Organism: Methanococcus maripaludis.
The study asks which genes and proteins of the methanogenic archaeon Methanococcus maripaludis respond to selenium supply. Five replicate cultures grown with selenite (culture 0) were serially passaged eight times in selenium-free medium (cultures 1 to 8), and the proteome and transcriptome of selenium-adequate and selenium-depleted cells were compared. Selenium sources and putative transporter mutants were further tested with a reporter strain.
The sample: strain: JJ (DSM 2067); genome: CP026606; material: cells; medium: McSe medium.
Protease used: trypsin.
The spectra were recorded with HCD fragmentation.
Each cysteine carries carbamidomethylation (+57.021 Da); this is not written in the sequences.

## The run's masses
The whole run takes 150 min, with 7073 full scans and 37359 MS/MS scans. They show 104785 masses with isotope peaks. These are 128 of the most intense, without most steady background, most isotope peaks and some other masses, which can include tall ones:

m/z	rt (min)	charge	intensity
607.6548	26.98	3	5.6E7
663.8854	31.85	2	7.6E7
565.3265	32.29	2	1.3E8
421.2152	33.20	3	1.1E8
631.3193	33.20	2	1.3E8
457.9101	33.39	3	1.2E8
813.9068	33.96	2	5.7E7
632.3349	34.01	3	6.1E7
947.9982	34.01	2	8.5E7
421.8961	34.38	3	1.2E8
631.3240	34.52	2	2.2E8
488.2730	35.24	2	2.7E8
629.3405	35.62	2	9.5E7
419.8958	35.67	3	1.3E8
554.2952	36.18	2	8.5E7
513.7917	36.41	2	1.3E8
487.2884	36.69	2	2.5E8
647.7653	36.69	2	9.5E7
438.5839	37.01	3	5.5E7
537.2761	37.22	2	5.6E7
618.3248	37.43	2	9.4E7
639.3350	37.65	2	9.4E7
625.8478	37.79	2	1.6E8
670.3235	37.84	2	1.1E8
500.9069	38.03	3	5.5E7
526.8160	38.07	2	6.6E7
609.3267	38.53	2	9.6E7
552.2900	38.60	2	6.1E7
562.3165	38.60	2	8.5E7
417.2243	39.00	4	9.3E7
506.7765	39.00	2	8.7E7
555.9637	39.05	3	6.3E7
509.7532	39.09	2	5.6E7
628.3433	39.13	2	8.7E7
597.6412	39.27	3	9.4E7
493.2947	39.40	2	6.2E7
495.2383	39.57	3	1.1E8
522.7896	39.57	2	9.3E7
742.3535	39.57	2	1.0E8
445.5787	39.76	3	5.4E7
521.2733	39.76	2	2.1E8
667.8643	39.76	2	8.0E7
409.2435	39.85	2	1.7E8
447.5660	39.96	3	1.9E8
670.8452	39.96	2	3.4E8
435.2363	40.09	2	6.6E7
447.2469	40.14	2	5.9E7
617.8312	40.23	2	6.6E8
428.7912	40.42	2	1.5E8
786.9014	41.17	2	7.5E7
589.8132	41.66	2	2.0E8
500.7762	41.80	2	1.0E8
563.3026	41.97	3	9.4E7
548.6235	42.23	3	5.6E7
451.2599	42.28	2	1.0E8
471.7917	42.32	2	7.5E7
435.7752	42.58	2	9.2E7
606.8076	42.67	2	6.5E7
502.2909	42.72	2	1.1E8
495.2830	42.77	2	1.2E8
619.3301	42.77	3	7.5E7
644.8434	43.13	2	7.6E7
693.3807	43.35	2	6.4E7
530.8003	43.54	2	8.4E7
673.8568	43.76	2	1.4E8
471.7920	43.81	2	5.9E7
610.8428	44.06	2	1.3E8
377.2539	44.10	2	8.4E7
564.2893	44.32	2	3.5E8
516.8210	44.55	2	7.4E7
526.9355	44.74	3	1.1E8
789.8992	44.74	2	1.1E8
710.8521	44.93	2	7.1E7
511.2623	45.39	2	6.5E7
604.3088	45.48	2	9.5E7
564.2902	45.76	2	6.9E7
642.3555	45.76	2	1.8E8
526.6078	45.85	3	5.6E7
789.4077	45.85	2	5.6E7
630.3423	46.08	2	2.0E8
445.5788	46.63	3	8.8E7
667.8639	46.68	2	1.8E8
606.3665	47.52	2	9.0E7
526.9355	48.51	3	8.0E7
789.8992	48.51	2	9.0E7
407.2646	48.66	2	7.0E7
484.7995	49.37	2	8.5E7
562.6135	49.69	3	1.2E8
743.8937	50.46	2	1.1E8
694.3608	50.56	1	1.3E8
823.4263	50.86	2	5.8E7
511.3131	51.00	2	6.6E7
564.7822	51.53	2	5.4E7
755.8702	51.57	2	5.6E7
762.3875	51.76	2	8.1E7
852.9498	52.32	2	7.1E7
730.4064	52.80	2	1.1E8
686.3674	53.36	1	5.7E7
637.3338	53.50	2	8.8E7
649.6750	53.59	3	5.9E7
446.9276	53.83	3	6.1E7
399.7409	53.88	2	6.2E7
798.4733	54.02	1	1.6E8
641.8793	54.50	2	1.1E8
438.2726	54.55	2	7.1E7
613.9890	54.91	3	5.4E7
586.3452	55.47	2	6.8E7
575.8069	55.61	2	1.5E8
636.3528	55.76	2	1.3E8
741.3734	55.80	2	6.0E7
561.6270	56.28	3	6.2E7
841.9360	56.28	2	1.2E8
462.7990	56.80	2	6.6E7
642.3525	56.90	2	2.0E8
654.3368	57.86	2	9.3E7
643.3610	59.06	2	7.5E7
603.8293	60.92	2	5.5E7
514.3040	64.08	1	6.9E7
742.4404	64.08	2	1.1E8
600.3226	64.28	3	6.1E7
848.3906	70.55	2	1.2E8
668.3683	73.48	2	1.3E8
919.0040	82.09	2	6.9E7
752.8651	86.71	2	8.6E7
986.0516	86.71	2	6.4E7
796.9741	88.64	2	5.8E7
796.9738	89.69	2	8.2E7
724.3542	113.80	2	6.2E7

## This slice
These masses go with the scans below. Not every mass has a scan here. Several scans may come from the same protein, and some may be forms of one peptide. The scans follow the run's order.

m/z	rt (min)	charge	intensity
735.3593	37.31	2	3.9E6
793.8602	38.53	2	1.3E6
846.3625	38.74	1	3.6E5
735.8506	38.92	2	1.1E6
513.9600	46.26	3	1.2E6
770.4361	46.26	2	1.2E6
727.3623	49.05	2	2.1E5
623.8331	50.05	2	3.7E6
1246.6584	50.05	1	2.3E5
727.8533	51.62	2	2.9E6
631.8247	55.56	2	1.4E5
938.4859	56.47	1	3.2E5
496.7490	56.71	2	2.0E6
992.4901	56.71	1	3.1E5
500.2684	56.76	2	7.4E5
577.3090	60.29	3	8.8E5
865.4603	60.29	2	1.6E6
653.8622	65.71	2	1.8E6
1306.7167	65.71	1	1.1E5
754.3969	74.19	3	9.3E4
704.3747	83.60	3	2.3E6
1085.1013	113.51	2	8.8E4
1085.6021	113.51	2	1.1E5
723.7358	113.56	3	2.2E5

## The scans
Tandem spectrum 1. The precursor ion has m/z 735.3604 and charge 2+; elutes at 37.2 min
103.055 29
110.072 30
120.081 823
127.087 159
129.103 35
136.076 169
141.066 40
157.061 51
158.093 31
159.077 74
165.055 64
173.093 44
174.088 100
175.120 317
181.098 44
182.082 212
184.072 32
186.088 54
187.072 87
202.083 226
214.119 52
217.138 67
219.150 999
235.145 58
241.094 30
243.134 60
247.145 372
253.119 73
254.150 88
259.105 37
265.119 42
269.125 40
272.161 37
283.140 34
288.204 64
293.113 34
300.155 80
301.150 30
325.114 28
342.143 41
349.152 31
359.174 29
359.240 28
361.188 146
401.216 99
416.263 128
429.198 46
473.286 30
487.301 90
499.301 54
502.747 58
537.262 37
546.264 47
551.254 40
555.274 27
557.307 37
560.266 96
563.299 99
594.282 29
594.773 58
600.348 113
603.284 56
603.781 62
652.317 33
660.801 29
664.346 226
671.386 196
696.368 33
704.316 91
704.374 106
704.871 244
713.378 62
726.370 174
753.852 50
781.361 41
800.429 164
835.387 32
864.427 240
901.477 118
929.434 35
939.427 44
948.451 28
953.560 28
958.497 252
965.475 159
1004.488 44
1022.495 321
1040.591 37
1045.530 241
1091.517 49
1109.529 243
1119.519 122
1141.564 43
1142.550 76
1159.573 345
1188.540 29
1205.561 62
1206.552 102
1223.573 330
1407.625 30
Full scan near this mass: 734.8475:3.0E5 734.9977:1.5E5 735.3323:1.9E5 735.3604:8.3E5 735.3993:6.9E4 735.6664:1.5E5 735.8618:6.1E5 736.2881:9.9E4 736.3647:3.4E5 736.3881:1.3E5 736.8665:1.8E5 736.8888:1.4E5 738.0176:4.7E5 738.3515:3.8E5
Likeliest peptide: FVNSGTEATM(ox)GAIR - high, 99%
Labelled peaks:
- y1, 175.120
- y2, 288.204
- y3, 359.240
- y4, 416.263
- y5, 563.299
- y6, 664.346
- y8, 864.427
- y9, 965.475
- y10, 1022.495
- y11, 1109.529
- y11++, 555.274
- y12, 1223.573
- b2, 247.145
- b3, 361.188
- y1-NH3, 158.093
- y5-CH4SO, 499.301
- y6-CH4SO, 600.348
- y7-CH4SO, 671.386
- y8-CH4SO, 800.429
- y9-CH4SO, 901.477
- y9-NH3, 948.451
- y10-CH4SO, 958.497
- y10-H2O, 1004.488
- y10-H2O++, 502.747
- y11-CH4SO, 1045.530
- y11-H2O, 1091.517
- y12-CH4SO, 1159.573
- y12-H2O, 1205.561
- y12-NH3, 1206.552
- y12-H2O++, 603.284
- y12-NH3++, 603.781
- a2, 219.150
- internal GT-H2O, 141.066
- internal GT, 159.077
- internal AT, 173.093
- internal NS-CO, 174.088
- internal NS-H2O, 184.072
- internal NS, 202.083
- internal VN, 214.119
- internal NSG-H2O, 241.094
- internal NSG, 259.105
- internal VNS-H2O, 283.140
- internal VNS, 301.150
- imm F, 120.081

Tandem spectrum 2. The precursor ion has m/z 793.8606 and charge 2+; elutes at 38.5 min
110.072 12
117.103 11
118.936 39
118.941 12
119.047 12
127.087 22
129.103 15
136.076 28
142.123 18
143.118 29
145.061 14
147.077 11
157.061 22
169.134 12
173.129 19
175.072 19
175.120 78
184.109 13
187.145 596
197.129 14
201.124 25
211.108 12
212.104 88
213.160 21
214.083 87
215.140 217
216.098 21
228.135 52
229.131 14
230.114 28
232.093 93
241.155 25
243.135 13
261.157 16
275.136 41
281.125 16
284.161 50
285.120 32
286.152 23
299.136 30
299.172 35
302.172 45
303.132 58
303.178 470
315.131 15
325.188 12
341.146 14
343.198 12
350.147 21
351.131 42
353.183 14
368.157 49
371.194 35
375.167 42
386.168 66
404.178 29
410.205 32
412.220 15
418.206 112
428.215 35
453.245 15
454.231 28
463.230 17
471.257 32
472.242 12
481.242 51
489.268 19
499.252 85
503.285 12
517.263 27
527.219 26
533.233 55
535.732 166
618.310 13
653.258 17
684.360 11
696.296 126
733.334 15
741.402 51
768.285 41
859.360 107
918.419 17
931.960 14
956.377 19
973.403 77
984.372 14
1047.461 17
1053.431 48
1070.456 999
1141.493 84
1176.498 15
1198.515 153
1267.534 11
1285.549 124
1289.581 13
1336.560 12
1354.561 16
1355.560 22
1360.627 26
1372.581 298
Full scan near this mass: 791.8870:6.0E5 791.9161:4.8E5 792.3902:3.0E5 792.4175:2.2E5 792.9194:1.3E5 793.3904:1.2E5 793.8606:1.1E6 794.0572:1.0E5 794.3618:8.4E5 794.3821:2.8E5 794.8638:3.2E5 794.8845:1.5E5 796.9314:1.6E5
Likeliest peptide: TLSSGAPNYYDDQR - high, 99%
Labelled peaks:
- y1, 175.120
- y2, 303.178
- y3, 418.206
- y4, 533.233
- y5, 696.296
- y6, 859.360
- y7, 973.403
- y8, 1070.456
- y8++, 535.732
- y9, 1141.493
- y10, 1198.515
- y11, 1285.549
- y12, 1372.581
- b2, 215.140
- b3, 302.172
- b6, 517.263
- y2-NH3, 286.152
- y7-NH3, 956.377
- y8-NH3, 1053.431
- y8-NH3++, 527.219
- y12-H2O, 1354.561
- y12-NH3, 1355.560
- b2-H2O, 197.129
- b3-H2O, 284.161
- b4-H2O, 371.194
- b5-H2O, 428.215
- b6-H2O, 499.252
- a2, 187.145
- a6, 489.268
- internal SG, 145.061
- internal SS-CO, 147.077
- internal SS-H2O, 157.061
- internal LS-CO, 173.129
- internal SS, 175.072
- internal PN-CO, 184.109
- internal LS, 201.124
- internal PN, 212.104
- internal SSG-H2O, 214.083
- internal SGA, 216.098
- internal SSG, 232.093
- internal SSGA, 303.132
- internal PNY, 375.167
- internal PNYYD, 653.258
- internal PNYYDD, 768.285
- imm Y, 136.076

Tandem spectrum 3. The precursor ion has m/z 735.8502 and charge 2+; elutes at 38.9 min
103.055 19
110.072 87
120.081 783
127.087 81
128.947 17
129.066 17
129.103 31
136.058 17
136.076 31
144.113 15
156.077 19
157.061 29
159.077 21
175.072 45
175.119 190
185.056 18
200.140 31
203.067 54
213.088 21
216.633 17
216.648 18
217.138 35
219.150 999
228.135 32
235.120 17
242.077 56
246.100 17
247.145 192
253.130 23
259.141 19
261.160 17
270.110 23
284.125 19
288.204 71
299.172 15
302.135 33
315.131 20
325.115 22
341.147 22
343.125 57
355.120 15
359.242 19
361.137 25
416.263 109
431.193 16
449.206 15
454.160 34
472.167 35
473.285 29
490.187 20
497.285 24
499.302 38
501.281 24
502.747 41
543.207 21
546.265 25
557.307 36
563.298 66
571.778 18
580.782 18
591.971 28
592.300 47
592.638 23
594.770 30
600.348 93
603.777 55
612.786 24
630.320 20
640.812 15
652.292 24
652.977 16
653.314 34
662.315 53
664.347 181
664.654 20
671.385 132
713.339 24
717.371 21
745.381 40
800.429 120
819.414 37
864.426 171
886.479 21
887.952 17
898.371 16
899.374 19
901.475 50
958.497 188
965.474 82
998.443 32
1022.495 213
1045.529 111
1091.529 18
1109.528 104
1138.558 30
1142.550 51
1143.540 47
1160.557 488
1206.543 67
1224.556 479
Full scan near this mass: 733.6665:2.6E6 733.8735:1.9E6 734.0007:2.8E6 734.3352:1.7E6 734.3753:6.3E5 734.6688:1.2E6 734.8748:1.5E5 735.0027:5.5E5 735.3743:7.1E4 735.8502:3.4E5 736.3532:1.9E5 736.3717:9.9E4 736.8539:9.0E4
Compared with scan 1, the neutral mass is about 0.98 Da heavier. Shared peaks include that scan's y3, y4, y5, y6, y8, y9, y10 and y11. Shifted by that mass: scan 1's y12 to 1224.556.
Likeliest peptide: FVN(deam)SGTEATM(ox)GAIR - high, 99%
Labelled peaks:
- y1, 175.119
- y2, 288.204
- y3, 359.242
- y4, 416.263
- y5, 563.298
- y6, 664.347
- y8, 864.426
- y9, 965.474
- y10, 1022.495
- y11, 1109.528
- y12, 1224.556
- y12++, 612.786
- y13++, 662.315
- b2, 247.145
- b4, 449.206
- y5-CH4SO, 499.302
- y6-CH4SO, 600.348
- y7-CH4SO, 671.385
- y7-H2O, 717.371
- y8-CH4SO, 800.429
- y9-CH4SO, 901.475
- y10-CH4SO, 958.497
- y10-H2O++, 502.747
- y11-CH4SO, 1045.529
- y12-CH4SO, 1160.557
- y12-H2O, 1206.543
- y12-CH4SO++, 580.782
- y12-H2O++, 603.777
- y13-CH4SO++, 630.320
- y13-H2O++, 653.314
- b4-H2O, 431.193
- a2, 219.150
- internal GA, 129.066
- internal GT, 159.077
- internal N(deam)S-CO, 175.072
- internal N(deam)S-H2O, 185.056
- internal N(deam)S, 203.067
- internal VN(deam)S-H2O, 284.125
- internal VN(deam)S, 302.135
- internal N(deam)SGT, 361.137
- imm F, 120.081

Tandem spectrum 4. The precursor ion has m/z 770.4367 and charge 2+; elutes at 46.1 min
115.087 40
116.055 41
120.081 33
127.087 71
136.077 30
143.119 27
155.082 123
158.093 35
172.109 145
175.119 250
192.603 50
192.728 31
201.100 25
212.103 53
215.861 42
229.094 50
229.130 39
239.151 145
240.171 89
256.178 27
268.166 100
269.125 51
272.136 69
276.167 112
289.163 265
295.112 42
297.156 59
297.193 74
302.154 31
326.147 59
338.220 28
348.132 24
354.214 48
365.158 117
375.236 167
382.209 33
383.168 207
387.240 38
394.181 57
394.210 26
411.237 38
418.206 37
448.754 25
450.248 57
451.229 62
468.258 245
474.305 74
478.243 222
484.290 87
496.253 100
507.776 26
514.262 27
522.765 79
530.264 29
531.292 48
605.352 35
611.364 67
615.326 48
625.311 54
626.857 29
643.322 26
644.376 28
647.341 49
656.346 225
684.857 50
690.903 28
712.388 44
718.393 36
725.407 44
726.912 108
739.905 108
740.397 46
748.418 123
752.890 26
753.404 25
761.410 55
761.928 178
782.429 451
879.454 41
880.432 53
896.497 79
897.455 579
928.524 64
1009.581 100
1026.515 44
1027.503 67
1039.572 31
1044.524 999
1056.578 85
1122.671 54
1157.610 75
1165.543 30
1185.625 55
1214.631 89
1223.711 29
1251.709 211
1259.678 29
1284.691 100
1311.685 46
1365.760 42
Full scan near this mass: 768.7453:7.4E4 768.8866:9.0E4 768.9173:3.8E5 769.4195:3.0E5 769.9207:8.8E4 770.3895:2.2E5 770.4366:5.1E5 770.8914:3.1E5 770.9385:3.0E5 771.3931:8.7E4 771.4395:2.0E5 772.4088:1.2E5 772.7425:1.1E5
Likeliest peptide: VRVEQGNLIIENR - high, 99%
Labelled peaks:
- y1, 175.119
- y2, 289.163
- y3, 418.206
- y4, 531.292
- y5, 644.376
- y8, 928.524
- y9, 1056.578
- y10, 1185.625
- y11, 1284.691
- b2, 256.178
- b4, 484.290
- b8, 896.497
- b8++, 448.754
- b9, 1009.581
- b10, 1122.671
- b11, 1251.709
- b12, 1365.760
- y1-NH3, 158.093
- y2-NH3, 272.136
- y4-NH3, 514.262
- y12-NH3++, 712.388
- b2-NH3, 239.151
- b3-NH3, 338.220
- a11, 1223.711
- prec-NH3++, 761.928

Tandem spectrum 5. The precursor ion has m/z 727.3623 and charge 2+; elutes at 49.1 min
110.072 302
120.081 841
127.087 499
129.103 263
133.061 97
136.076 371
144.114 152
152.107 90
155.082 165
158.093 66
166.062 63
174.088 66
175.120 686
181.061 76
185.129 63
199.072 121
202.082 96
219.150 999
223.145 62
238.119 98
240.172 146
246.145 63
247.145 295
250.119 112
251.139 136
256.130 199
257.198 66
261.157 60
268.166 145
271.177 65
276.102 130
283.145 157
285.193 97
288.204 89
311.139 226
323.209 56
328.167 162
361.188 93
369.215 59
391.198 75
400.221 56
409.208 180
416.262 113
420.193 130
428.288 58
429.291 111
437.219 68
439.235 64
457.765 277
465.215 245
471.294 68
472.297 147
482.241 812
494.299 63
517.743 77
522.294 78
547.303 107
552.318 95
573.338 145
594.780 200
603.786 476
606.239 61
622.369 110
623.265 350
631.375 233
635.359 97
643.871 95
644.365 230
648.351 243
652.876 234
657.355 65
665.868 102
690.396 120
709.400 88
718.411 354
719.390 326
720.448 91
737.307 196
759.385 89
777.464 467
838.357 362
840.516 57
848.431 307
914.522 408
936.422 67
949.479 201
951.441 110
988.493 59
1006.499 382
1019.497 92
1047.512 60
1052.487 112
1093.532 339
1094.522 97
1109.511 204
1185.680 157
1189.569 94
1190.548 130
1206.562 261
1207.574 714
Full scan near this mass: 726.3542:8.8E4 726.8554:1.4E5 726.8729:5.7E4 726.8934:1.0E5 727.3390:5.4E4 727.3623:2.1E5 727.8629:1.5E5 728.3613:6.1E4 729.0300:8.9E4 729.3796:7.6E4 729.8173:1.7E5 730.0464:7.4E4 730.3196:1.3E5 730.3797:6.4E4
Against scan 1, this peptide measures about 16.00 Da lighter. The peaks in common include scan 1's b2, b3, y1, y2 and y4. Moved by the same mass: that scan's y5 to 547.303, y6 to 648.351, y8 to 848.431, y9 to 949.479, y10 to 1006.499.
Likeliest peptide: FVNSGTEATMGAIR - high, 99%
Labelled peaks:
- y1, 175.120
- y2, 288.204
- y4, 416.262
- y5, 547.303
- y6, 648.351
- y7, 719.390
- y8, 848.431
- y9, 949.479
- y10, 1006.499
- y11, 1093.532
- y12, 1207.574
- b2, 247.145
- b3, 361.188
- y1-NH3, 158.093
- y2-NH3, 271.177
- y10-H2O, 988.493
- y12-H2O, 1189.569
- y12-NH3, 1190.548
- a2, 219.150
- imm F, 120.081

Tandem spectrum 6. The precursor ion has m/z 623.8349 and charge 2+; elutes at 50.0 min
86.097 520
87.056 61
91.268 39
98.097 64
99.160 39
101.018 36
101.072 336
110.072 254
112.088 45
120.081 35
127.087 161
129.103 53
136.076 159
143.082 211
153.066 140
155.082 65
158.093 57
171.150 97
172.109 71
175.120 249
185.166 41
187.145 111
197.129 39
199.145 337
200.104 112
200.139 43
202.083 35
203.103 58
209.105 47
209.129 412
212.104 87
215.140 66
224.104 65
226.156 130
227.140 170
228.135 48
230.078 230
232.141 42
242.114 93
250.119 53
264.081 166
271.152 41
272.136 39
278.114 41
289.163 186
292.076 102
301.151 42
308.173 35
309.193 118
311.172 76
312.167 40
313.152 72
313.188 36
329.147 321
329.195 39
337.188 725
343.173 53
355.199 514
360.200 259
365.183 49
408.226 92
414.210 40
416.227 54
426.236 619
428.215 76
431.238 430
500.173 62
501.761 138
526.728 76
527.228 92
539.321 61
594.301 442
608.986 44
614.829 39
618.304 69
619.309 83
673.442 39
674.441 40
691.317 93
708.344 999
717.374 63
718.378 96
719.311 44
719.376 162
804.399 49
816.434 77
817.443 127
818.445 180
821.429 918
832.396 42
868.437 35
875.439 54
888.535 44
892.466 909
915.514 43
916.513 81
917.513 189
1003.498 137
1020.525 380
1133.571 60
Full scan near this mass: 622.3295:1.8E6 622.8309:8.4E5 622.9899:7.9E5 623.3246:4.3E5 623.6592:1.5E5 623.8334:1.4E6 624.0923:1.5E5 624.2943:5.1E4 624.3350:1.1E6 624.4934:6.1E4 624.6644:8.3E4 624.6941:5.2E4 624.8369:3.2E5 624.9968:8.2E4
Likeliest peptide: NDVVVVAMSPGR via the M+3 peak - fairly high, 90%
Labelled peaks:
- y1, 175.120
- y2, 232.141
- y3, 329.195
- y4, 416.227
- y6, 618.304
- y7, 717.374
- y9, 915.514
- b2, 230.078
- b3, 329.147
- b4, 428.215
- y1-NH3, 158.093
- y3-NH3, 312.167
- a1, 87.056
- a2, 202.083
- a3, 301.151
- imm R-NH3, 112.088
- y6 M+1, 619.309
- y7 M+1, 718.378
- y7 M+2, 719.376
- y9 M+1, 916.513
- y9 M+2, 917.513

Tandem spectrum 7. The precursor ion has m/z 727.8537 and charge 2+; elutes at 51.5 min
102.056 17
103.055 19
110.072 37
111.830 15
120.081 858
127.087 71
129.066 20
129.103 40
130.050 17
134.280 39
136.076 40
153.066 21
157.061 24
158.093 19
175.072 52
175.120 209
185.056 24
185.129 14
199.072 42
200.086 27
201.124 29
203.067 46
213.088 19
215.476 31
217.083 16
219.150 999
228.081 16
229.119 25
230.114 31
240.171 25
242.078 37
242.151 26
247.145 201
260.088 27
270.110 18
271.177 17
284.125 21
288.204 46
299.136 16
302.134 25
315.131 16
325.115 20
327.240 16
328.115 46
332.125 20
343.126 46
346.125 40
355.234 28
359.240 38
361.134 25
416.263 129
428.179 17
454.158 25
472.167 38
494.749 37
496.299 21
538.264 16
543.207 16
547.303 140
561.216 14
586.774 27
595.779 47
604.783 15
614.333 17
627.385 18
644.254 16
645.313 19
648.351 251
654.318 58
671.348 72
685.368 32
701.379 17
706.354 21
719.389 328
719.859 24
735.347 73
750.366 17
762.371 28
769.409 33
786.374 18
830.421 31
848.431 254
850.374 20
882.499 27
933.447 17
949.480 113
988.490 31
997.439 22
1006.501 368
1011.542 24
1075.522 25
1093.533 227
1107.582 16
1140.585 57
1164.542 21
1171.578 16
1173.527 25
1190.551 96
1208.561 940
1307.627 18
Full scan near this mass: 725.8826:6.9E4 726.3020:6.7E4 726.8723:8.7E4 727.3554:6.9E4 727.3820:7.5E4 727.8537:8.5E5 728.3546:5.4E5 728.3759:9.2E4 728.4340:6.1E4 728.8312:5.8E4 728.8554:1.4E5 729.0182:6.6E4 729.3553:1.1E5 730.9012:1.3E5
Compared with scan 5, this peptide measures about 0.98 Da heavier. Recurring here: scan 5's y4, y5, y6, y7, y8, y9, y10 and y11. Moved by the same mass: scan 5's y12 to 1208.561.
Likeliest peptide: FVN(deam)SGTEATMGAIR - high, 99%
Labelled peaks:
- y1, 175.120
- y2, 288.204
- y3, 359.240
- y4, 416.263
- y5, 547.303
- y6, 648.351
- y7, 719.389
- y8, 848.431
- y9, 949.480
- y10, 1006.501
- y11, 1093.533
- y12, 1208.561
- y12++, 604.783
- y13, 1307.627
- y13++, 654.318
- b2, 247.145
- y1-NH3, 158.093
- y2-NH3, 271.177
- y7-H2O, 701.379
- y8-H2O, 830.421
- y10-H2O, 988.490
- y10-H2O++, 494.749
- y11-H2O, 1075.522
- y11-H2O++, 538.264
- y12-H2O, 1190.551
- y12-H2O++, 595.779
- y13-H2O++, 645.313
- a2, 219.150
- internal GA, 129.066
- internal N(deam)S-CO, 175.072
- internal N(deam)S-H2O, 185.056
- internal AI, 185.129
- internal N(deam)S, 203.067
- internal N(deam)SG-H2O, 242.078
- internal GAI, 242.151
- internal N(deam)SG, 260.088
- internal VN(deam)S-H2O, 284.125
- internal VN(deam)S, 302.134
- internal N(deam)SGT, 361.134
- imm E, 102.056
- imm F, 120.081

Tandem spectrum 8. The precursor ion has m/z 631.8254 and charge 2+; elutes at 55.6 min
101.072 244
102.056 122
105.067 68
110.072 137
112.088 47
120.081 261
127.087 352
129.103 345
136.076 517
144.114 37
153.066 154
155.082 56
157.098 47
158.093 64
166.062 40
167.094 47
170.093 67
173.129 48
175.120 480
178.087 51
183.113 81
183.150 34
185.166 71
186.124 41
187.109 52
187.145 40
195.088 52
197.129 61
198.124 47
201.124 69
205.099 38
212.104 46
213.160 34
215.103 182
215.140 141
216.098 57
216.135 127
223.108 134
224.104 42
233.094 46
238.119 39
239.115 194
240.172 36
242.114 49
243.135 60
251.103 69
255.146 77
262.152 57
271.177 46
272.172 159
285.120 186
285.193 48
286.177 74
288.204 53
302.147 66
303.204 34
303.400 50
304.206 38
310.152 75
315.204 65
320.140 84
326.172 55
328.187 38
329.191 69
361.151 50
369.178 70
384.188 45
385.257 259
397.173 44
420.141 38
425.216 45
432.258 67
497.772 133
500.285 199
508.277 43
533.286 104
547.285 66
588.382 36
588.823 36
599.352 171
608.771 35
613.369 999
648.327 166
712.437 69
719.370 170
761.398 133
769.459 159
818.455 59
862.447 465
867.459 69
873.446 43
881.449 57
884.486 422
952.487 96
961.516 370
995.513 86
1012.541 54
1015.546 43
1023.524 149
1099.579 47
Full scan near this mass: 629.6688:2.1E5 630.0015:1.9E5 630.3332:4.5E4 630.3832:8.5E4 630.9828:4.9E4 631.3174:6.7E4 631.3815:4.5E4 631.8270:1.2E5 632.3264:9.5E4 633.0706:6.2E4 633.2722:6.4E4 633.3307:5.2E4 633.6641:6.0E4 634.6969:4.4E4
Likeliest peptide: YSQN(deam)GLVDIPR - high, 99%
Labelled peaks:
- y1, 175.120
- y2, 272.172
- y3, 385.257
- y4, 500.285
- y5, 599.352
- y6, 712.437
- y7, 769.459
- y8, 884.486
- y9, 1012.541
- y10, 1099.579
- b2, 251.103
- y1-NH3, 158.093
- y2-NH3, 255.146
- y8-NH3, 867.459
- y9-NH3, 995.513
- y9-H2O++, 497.772
- b2-H2O, 233.094
- b3-H2O, 361.151
- a2, 223.108
- internal DIP, 326.172
- internal LVD, 328.187
- imm Q, 101.072
- imm R-NH3, 112.088
- imm Y, 136.076

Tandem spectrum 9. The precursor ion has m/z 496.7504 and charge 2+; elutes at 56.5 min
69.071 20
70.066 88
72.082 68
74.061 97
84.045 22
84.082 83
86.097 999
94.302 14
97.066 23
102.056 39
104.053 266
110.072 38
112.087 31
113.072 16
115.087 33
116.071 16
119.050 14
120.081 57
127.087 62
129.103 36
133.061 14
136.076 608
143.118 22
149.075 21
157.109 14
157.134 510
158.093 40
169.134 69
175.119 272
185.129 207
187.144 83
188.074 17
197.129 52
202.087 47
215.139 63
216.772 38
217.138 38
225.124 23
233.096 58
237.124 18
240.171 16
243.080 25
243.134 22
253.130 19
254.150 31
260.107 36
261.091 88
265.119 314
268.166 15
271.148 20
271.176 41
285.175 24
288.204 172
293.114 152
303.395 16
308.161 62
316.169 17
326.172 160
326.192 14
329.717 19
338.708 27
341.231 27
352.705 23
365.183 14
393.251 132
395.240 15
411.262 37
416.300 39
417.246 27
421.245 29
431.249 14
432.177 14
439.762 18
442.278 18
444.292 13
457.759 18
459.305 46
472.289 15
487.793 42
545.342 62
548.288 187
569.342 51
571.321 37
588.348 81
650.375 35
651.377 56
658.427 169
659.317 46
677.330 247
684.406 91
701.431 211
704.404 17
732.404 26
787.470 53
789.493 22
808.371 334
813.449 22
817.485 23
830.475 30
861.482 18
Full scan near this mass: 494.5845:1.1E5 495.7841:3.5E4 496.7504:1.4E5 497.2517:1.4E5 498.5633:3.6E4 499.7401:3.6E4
Likeliest peptide: ALMEMELR - high, 99%
Labelled peaks:
- y1, 175.119
- y2, 288.204
- y3, 417.246
- y4, 548.288
- y5, 677.330
- y6, 808.371
- b2, 185.129
- b3, 316.169
- y1-H2O, 157.109
- y1-NH3, 158.093
- y2-NH3, 271.176
- y5-H2O, 659.317
- a2, 157.134
- internal EL-CO, 215.139
- internal EL-H2O, 225.124
- internal ME-CO, 233.096
- internal ME-H2O, 243.080
- internal EL, 243.134
- internal ME, 261.091
- imm E-H2O, 84.045
- imm L/I, 86.097
- imm E, 102.056
- imm M, 104.053
- imm R-NH3, 112.087

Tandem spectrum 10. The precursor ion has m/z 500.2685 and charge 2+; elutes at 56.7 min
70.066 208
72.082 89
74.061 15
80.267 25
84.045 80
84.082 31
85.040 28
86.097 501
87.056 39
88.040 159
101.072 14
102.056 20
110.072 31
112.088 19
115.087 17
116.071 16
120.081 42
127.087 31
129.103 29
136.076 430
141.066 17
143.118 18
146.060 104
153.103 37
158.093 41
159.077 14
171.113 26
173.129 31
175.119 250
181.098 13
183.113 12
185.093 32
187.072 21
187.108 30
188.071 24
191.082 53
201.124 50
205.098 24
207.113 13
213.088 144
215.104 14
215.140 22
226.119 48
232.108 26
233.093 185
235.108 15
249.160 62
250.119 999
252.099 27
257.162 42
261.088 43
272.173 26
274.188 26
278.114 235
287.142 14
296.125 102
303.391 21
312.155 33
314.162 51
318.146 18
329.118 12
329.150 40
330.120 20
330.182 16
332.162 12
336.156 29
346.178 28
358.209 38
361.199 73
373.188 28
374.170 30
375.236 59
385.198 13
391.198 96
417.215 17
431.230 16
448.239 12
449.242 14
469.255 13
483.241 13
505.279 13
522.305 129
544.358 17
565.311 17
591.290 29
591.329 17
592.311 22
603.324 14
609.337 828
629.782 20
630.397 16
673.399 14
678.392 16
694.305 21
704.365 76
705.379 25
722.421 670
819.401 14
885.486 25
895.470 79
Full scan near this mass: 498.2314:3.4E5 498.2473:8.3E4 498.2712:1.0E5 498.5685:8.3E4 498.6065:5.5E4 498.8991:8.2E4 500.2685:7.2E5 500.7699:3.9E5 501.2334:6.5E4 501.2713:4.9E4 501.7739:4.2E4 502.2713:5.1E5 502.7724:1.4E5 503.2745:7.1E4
Likeliest peptide: NYISFTVR - high, 99%
Labelled peaks:
- y1, 175.119
- y2, 274.188
- y3, 375.236
- y4, 522.305
- y5, 609.337
- y6, 722.421
- y7, 885.486
- b2, 278.114
- b3, 391.198
- y1-NH3, 158.093
- y2-NH3, 257.162
- y3-NH3, 358.209
- y4-NH3, 505.279
- y5-H2O, 591.329
- y5-NH3, 592.311
- b2-NH3, 261.088
- b3-H2O, 373.188
- b3-NH3, 374.170
- a1, 87.056
- a2, 250.119
- internal IS-CO, 173.129
- internal IS-H2O, 183.113
- internal IS, 201.124
- internal SF-CO, 207.113
- internal SF, 235.108
- internal SFT-H2O, 318.146
- internal SFT, 336.156
- internal ISFT, 449.242
- imm V, 72.082
- imm T, 74.061
- imm L/I, 86.097
- imm R-NH3, 112.088
- imm F, 120.081
- imm Y, 136.076

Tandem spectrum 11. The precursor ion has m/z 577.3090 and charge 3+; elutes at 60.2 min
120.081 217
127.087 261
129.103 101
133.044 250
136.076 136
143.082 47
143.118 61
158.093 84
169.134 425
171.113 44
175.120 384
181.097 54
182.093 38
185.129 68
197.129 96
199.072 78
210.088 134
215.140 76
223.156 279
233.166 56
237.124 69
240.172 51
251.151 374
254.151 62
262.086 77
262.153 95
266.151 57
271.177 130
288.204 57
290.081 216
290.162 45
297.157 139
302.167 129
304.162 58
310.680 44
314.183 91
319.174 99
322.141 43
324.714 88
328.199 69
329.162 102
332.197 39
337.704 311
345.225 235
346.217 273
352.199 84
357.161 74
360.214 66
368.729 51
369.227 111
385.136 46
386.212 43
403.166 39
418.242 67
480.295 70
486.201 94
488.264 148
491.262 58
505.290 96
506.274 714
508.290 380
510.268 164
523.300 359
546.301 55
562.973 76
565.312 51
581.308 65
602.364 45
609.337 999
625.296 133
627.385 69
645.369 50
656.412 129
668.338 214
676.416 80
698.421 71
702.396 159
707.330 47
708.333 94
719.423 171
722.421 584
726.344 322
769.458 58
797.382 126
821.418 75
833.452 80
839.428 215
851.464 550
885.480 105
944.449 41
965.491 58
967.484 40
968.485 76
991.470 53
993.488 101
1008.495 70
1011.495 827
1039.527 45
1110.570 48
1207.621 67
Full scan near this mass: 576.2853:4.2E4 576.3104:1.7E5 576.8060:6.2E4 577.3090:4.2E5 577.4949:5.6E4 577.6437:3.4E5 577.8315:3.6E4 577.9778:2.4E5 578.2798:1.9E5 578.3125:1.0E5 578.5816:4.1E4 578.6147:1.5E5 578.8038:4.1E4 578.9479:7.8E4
Likeliest peptide: HITK(carb)PVCEITYGIR - fairly high, 90%
Labelled peaks:
- y1, 175.120
- y2, 288.204
- y3, 345.225
- y4, 508.290
- y5, 609.337
- y6, 722.421
- y7, 851.464
- y8, 1011.495
- y9, 1110.570
- y10, 1207.621
- b2, 251.151
- b3, 352.199
- b4, 523.300
- b4++, 262.153
- b5++, 310.680
- b6, 719.423
- b6++, 360.214
- b8, 1008.495
- y1-NH3, 158.093
- y2-NH3, 271.177
- y3-NH3, 328.199
- y4-NH3, 491.262
- y7-H2O, 833.452
- y8-H2O, 993.488
- b4-H2O, 505.290
- b4-NH3, 506.274
- b5-NH3++, 302.167
- b6-NH3, 702.396
- b8-NH3, 991.470
- a2, 223.156
- internal GI-CO, 143.118
- internal PV-CO, 169.134
- internal GI, 171.113
- internal PV, 197.129
- internal IT, 215.140
- internal CE-CO, 262.086
- internal CE, 290.081
- internal TYG, 322.141
- internal PVC, 357.161
- internal CEI, 403.166
- internal PVCE, 486.201
- imm C(cam), 133.044
- imm Y, 136.076

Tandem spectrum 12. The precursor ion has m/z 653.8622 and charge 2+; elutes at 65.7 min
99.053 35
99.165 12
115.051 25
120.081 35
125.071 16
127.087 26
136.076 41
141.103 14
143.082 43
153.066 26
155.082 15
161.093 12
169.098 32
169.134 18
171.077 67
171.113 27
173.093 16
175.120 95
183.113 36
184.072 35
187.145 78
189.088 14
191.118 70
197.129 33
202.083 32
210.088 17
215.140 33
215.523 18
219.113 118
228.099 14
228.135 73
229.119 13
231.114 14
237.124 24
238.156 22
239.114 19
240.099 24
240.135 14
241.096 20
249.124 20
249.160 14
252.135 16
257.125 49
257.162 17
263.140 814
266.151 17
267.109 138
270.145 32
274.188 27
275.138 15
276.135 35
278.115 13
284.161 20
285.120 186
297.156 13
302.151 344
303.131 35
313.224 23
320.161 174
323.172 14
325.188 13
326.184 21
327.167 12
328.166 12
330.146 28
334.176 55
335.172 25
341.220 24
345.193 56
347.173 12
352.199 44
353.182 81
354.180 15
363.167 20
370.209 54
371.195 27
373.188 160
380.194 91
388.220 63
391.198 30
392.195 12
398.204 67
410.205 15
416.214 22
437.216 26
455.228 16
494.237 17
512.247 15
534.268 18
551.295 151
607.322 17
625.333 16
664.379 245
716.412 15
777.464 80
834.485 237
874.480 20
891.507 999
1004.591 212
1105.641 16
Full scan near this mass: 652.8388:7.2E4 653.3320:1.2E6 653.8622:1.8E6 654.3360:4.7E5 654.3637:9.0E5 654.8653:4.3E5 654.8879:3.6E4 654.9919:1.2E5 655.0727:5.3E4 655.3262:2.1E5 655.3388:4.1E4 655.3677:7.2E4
Likeliest peptide: GGSTLGGIIYNVR - high, 99%
Labelled peaks:
- y1, 175.120
- y2, 274.188
- y4, 551.295
- y5, 664.379
- y6, 777.464
- y7, 834.485
- y8, 891.507
- y9, 1004.591
- y10, 1105.641
- b2, 115.051
- b3, 202.083
- b4, 303.131
- b5, 416.214
- y2-NH3, 257.162
- y4-NH3, 534.268
- y8-NH3, 874.480
- b3-H2O, 184.072
- b4-H2O, 285.120
- b5-H2O, 398.204
- b6-H2O, 455.228
- b7-H2O, 512.247
- b8-H2O, 625.333
- a5, 388.220
- internal ST-CO, 161.093
- internal ST-H2O, 171.077
- internal LG, 171.113
- internal TL-CO, 187.145
- internal ST, 189.088
- internal TL-H2O, 197.129
- internal TL, 215.140
- internal LGG, 228.135
- internal YN, 278.115
- internal LGGI, 341.220
- internal IYN, 391.198
- imm Y, 136.076

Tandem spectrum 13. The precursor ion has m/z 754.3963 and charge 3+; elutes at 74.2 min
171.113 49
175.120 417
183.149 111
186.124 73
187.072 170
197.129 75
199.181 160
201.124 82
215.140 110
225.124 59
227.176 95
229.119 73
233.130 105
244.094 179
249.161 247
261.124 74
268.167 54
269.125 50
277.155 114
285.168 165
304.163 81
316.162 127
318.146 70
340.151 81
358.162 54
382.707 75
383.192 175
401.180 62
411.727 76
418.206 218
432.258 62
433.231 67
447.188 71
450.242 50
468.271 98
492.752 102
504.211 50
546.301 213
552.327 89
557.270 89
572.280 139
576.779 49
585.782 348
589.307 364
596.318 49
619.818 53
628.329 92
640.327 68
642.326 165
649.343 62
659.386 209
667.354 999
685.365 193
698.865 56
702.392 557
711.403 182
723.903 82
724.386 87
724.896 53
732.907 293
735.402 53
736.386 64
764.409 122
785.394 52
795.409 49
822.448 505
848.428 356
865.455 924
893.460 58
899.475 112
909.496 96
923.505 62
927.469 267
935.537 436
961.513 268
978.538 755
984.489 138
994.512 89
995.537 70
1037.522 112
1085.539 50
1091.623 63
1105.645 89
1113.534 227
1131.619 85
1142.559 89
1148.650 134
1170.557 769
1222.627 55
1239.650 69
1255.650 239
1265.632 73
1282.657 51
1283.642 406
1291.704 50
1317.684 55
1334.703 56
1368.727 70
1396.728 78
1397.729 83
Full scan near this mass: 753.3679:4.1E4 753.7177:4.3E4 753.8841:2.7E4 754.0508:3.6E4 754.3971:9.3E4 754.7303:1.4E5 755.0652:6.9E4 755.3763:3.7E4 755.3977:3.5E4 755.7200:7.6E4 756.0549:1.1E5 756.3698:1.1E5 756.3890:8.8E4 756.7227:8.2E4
Likeliest peptide: AGRPGLDPYGEGIIYIK(carb)NER - fairly high, 90%
Labelled peaks:
- y1, 175.120
- y2, 304.163
- y3, 418.206
- y4, 589.307
- y5, 702.392
- y6, 865.455
- y6++, 433.231
- y7, 978.538
- y8, 1091.623
- y9, 1148.650
- y11, 1334.703
- b3, 285.168
- b6, 552.327
- b7, 667.354
- b8, 764.409
- b8++, 382.707
- b9, 927.469
- b10, 984.489
- b10++, 492.752
- b11, 1113.534
- b11++, 557.270
- b12, 1170.557
- b12++, 585.782
- b13, 1283.642
- b13++, 642.326
- b14, 1396.728
- b14++, 698.865
- y3-NH3, 401.180
- y4-NH3, 572.280
- y5-NH3, 685.365
- y6-NH3, 848.428
- y7-NH3, 961.513
- y9-NH3, 1131.619
- y11-NH3, 1317.684
- b7-H2O, 649.343
- b12-H2O++, 576.779
- b13-H2O, 1265.632
- a9, 899.475
- a11, 1085.539
- a12, 1142.559
- a13, 1255.650
- a14, 1368.727
- internal GL, 171.113
- internal GE, 187.072
- internal II-CO, 199.181
- internal LD-CO, 201.124
- internal II, 227.176
- internal LD, 229.119
- internal PY-CO, 233.130
- internal NE, 244.094
- internal IY-CO, 249.161
- internal PY, 261.124
- internal PGL, 268.167
- internal IY, 277.155
- internal PYG, 318.146
- internal PGLD, 383.192
- internal PYGE, 447.188
- internal PYGEG, 504.211
- b14 M+1, 1397.729

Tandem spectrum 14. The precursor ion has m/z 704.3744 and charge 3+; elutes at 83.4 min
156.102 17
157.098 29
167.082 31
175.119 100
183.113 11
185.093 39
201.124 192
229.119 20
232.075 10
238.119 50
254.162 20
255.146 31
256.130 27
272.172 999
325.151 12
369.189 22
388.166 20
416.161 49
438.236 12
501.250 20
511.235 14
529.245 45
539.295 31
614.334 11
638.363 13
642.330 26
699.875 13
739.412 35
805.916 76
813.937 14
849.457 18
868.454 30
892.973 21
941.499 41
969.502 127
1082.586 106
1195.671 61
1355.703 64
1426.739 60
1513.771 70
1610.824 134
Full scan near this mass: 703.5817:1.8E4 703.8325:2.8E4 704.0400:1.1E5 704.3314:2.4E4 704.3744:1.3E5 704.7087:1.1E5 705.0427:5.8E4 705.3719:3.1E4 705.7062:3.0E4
Likeliest peptide: DIPSACLITETVGLRPDPR via the M+1 peak - fairly high, 90%
Labelled peaks:
- y1, 175.119
- y2, 272.172
- y15++, 849.457
- y16++, 892.973
- y17++, 941.499
- b2, 229.119
- b15++, 813.937
- y2-H2O, 254.162
- y2-NH3, 255.146
- y3-H2O, 369.189
- a2, 201.124
- internal VG, 157.098
- internal PS-H2O, 167.082
- internal PS, 185.093
- internal AC, 232.075
- internal PSA-H2O, 238.119
- internal PSA, 256.130
- internal PSAC, 416.161
- internal PSACL, 529.245
- internal PSACLI, 642.330

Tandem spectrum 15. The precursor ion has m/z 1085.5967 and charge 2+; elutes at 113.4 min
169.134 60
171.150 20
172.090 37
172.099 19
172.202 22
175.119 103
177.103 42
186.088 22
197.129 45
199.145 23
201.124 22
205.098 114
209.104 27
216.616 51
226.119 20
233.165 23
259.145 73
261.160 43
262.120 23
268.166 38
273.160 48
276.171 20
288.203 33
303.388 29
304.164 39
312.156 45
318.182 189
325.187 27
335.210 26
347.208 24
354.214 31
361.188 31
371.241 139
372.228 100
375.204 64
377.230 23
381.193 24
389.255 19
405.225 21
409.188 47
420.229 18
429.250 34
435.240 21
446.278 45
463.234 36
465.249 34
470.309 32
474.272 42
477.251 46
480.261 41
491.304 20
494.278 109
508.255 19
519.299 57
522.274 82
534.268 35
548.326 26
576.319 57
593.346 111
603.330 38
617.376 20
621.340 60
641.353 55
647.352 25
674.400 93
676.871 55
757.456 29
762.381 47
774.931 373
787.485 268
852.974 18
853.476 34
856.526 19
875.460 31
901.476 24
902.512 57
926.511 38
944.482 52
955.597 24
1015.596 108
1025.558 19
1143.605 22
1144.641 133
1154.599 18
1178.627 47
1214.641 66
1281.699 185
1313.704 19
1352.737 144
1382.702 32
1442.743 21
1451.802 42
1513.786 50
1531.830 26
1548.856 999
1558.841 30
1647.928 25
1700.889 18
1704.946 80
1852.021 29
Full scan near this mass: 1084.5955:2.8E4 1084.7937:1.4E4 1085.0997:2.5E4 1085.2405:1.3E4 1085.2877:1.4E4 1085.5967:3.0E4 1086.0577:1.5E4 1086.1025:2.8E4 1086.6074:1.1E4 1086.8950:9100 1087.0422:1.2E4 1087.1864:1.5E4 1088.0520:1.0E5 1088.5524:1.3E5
Likeliest peptide: GFLFGVPVAHELDIGFVPVR via the M+1 peak - fairly high, 90%
Labelled peaks:
- y1, 175.119
- y3, 371.241
- y4, 470.309
- y5, 617.376
- y6, 674.400
- y7, 787.485
- y8, 902.512
- y9, 1015.596
- y10, 1144.641
- y11, 1281.699
- y11++, 641.353
- y12, 1352.737
- y12++, 676.871
- y13, 1451.802
- y14, 1548.856
- y14++, 774.931
- y15, 1647.928
- y16, 1704.946
- y16++, 852.974
- y17, 1852.021
- y17++, 926.511
- b2, 205.098
- b3, 318.182
- b4, 465.249
- b5, 522.274
- b6, 621.340
- b10, 1025.558
- b11, 1154.599
- b13, 1382.702
- y3-NH3, 354.214
- y14-NH3, 1531.830
- b6-H2O, 603.330
- a2, 177.103
- a5, 494.278
- a6, 593.346
- internal VP-CO, 169.134
- internal VP, 197.129
- internal AH, 209.104
- internal FL-CO, 233.165
- internal FL, 261.160
- internal PVA, 268.166
- internal FGV, 304.164
- internal PVAH, 405.225
- internal PVAHE, 534.268
- internal PVAHEL, 647.352
- y16++ M+1, 853.476

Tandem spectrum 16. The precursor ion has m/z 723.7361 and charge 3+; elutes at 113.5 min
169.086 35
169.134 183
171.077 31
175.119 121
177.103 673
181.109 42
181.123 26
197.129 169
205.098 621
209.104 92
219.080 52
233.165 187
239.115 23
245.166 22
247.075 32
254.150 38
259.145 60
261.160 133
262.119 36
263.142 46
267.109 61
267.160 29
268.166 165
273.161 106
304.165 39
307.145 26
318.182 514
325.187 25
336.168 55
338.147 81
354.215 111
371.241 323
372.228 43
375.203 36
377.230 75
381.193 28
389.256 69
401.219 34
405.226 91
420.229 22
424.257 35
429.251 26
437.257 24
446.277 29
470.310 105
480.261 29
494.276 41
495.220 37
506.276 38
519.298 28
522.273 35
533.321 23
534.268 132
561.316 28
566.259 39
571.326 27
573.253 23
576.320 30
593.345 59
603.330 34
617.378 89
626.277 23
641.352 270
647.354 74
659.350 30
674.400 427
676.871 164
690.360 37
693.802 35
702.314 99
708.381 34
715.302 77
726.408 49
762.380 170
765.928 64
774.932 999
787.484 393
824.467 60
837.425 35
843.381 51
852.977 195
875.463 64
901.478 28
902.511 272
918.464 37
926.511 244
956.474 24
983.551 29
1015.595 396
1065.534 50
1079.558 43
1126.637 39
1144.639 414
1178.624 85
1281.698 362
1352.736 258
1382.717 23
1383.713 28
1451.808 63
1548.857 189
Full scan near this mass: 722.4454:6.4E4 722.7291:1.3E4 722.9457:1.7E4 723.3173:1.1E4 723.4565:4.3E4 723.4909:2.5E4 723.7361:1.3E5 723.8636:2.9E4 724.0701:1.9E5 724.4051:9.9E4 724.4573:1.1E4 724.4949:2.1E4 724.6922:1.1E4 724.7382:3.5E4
Likeliest peptide: GFLFGVPVAHELDIGFVPVR - high, 99%
Labelled peaks:
- y1, 175.119
- y3, 371.241
- y4, 470.310
- y5, 617.378
- y6, 674.400
- y7, 787.484
- y8, 902.511
- y9, 1015.595
- y10, 1144.639
- y11, 1281.698
- y11++, 641.352
- y12, 1352.736
- y12++, 676.871
- y13, 1451.808
- y13++, 726.408
- y14, 1548.857
- y14++, 774.932
- y15++, 824.467
- y16++, 852.977
- y17++, 926.511
- b2, 205.098
- b3, 318.182
- b5, 522.273
- b13, 1382.717
- y3-NH3, 354.215
- y10-H2O, 1126.637
- y14-H2O++, 765.928
- b6-H2O, 603.330
- a2, 177.103
- a5, 494.276
- internal VP-CO, 169.134
- internal AH-CO, 181.109
- internal VP, 197.129
- internal AH, 209.104
- internal FL-CO, 233.165
- internal HE-CO, 239.115
- internal GVP, 254.150
- internal FL, 261.160
- internal HE, 267.109
- internal PVA, 268.166
- internal FGV, 304.165
- internal AHE, 338.147
- internal FGVP, 401.219
- internal PVAH, 405.226
- internal HELD, 495.220
- internal PVAHE, 534.268
- internal PVAHEL, 647.354
- b13 M+1, 1383.713

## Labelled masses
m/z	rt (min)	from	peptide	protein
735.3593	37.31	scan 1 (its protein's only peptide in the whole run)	FVNSGTEATM(ox)GAIR	hemL (rests on one peptide)
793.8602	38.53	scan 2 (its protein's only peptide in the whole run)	TLSSGAPNYYDDQR	tRNA pseudouridine synthase D (A0A2L1CB81) (rests on one peptide)
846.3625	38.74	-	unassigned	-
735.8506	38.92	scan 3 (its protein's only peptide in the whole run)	FVN(deam)SGTEATM(ox)GAIR	hemL (rests on one peptide)
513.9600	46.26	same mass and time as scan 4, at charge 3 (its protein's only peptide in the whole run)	VRVEQGNLIIENR	Ferredoxin (A0A2L1CBR1) (rests on one peptide)
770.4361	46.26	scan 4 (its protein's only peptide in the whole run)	VRVEQGNLIIENR	Ferredoxin (A0A2L1CBR1) (rests on one peptide)
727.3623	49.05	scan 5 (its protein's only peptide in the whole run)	FVNSGTEATMGAIR	hemL (rests on one peptide)
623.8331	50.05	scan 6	NDVVVVAMSPGR via the M+3 peak	mcrC
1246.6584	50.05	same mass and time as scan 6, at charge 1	NDVVVVAMSPGR via the M+3 peak	mcrC
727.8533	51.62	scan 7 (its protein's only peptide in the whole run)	FVN(deam)SGTEATMGAIR	hemL (rests on one peptide)
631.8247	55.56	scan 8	YSQN(deam)GLVDIPR	hel308
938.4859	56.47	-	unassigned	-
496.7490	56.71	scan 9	ALMEMELR	hel308
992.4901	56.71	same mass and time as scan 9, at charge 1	ALMEMELR	hel308
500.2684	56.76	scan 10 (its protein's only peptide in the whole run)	NYISFTVR	asrC (rests on one peptide)
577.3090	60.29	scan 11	HITK(carb)PVCEITYGIR	mcrC
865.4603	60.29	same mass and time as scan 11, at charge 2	HITK(carb)PVCEITYGIR	mcrC
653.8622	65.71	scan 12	GGSTLGGIIYNVR	Nitrogenase iron protein (A0A2L1CAE7)
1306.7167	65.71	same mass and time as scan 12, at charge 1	GGSTLGGIIYNVR	Nitrogenase iron protein (A0A2L1CAE7)
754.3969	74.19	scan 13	AGRPGLDPYGEGIIYIK(carb)NER	hel308
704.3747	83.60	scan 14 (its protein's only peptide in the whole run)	DIPSACLITETVGLRPDPR via the M+1 peak	PAC2 family protein (A0A2L1C9C0) (rests on one peptide)
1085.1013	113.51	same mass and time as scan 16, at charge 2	GFLFGVPVAHELDIGFVPVR	apt2
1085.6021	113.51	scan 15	GFLFGVPVAHELDIGFVPVR via the M+1 peak	apt2
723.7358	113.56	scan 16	GFLFGVPVAHELDIGFVPVR	apt2

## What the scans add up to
- Scans 6 and 11: 2 peptides of Methyl-coenzyme M reductase operon protein C (mcrC, A0A2L1CBQ8). These scans cover residues 36-47 and 49-62 of its 198 residues.
- Scans 8, 9 and 13: 3 peptides of ATP-dependent DNA helicase Hel308 (hel308, A0A8T4H350). These scans cover residues 355-365, 375-394 and 667-674 of its 747 residues.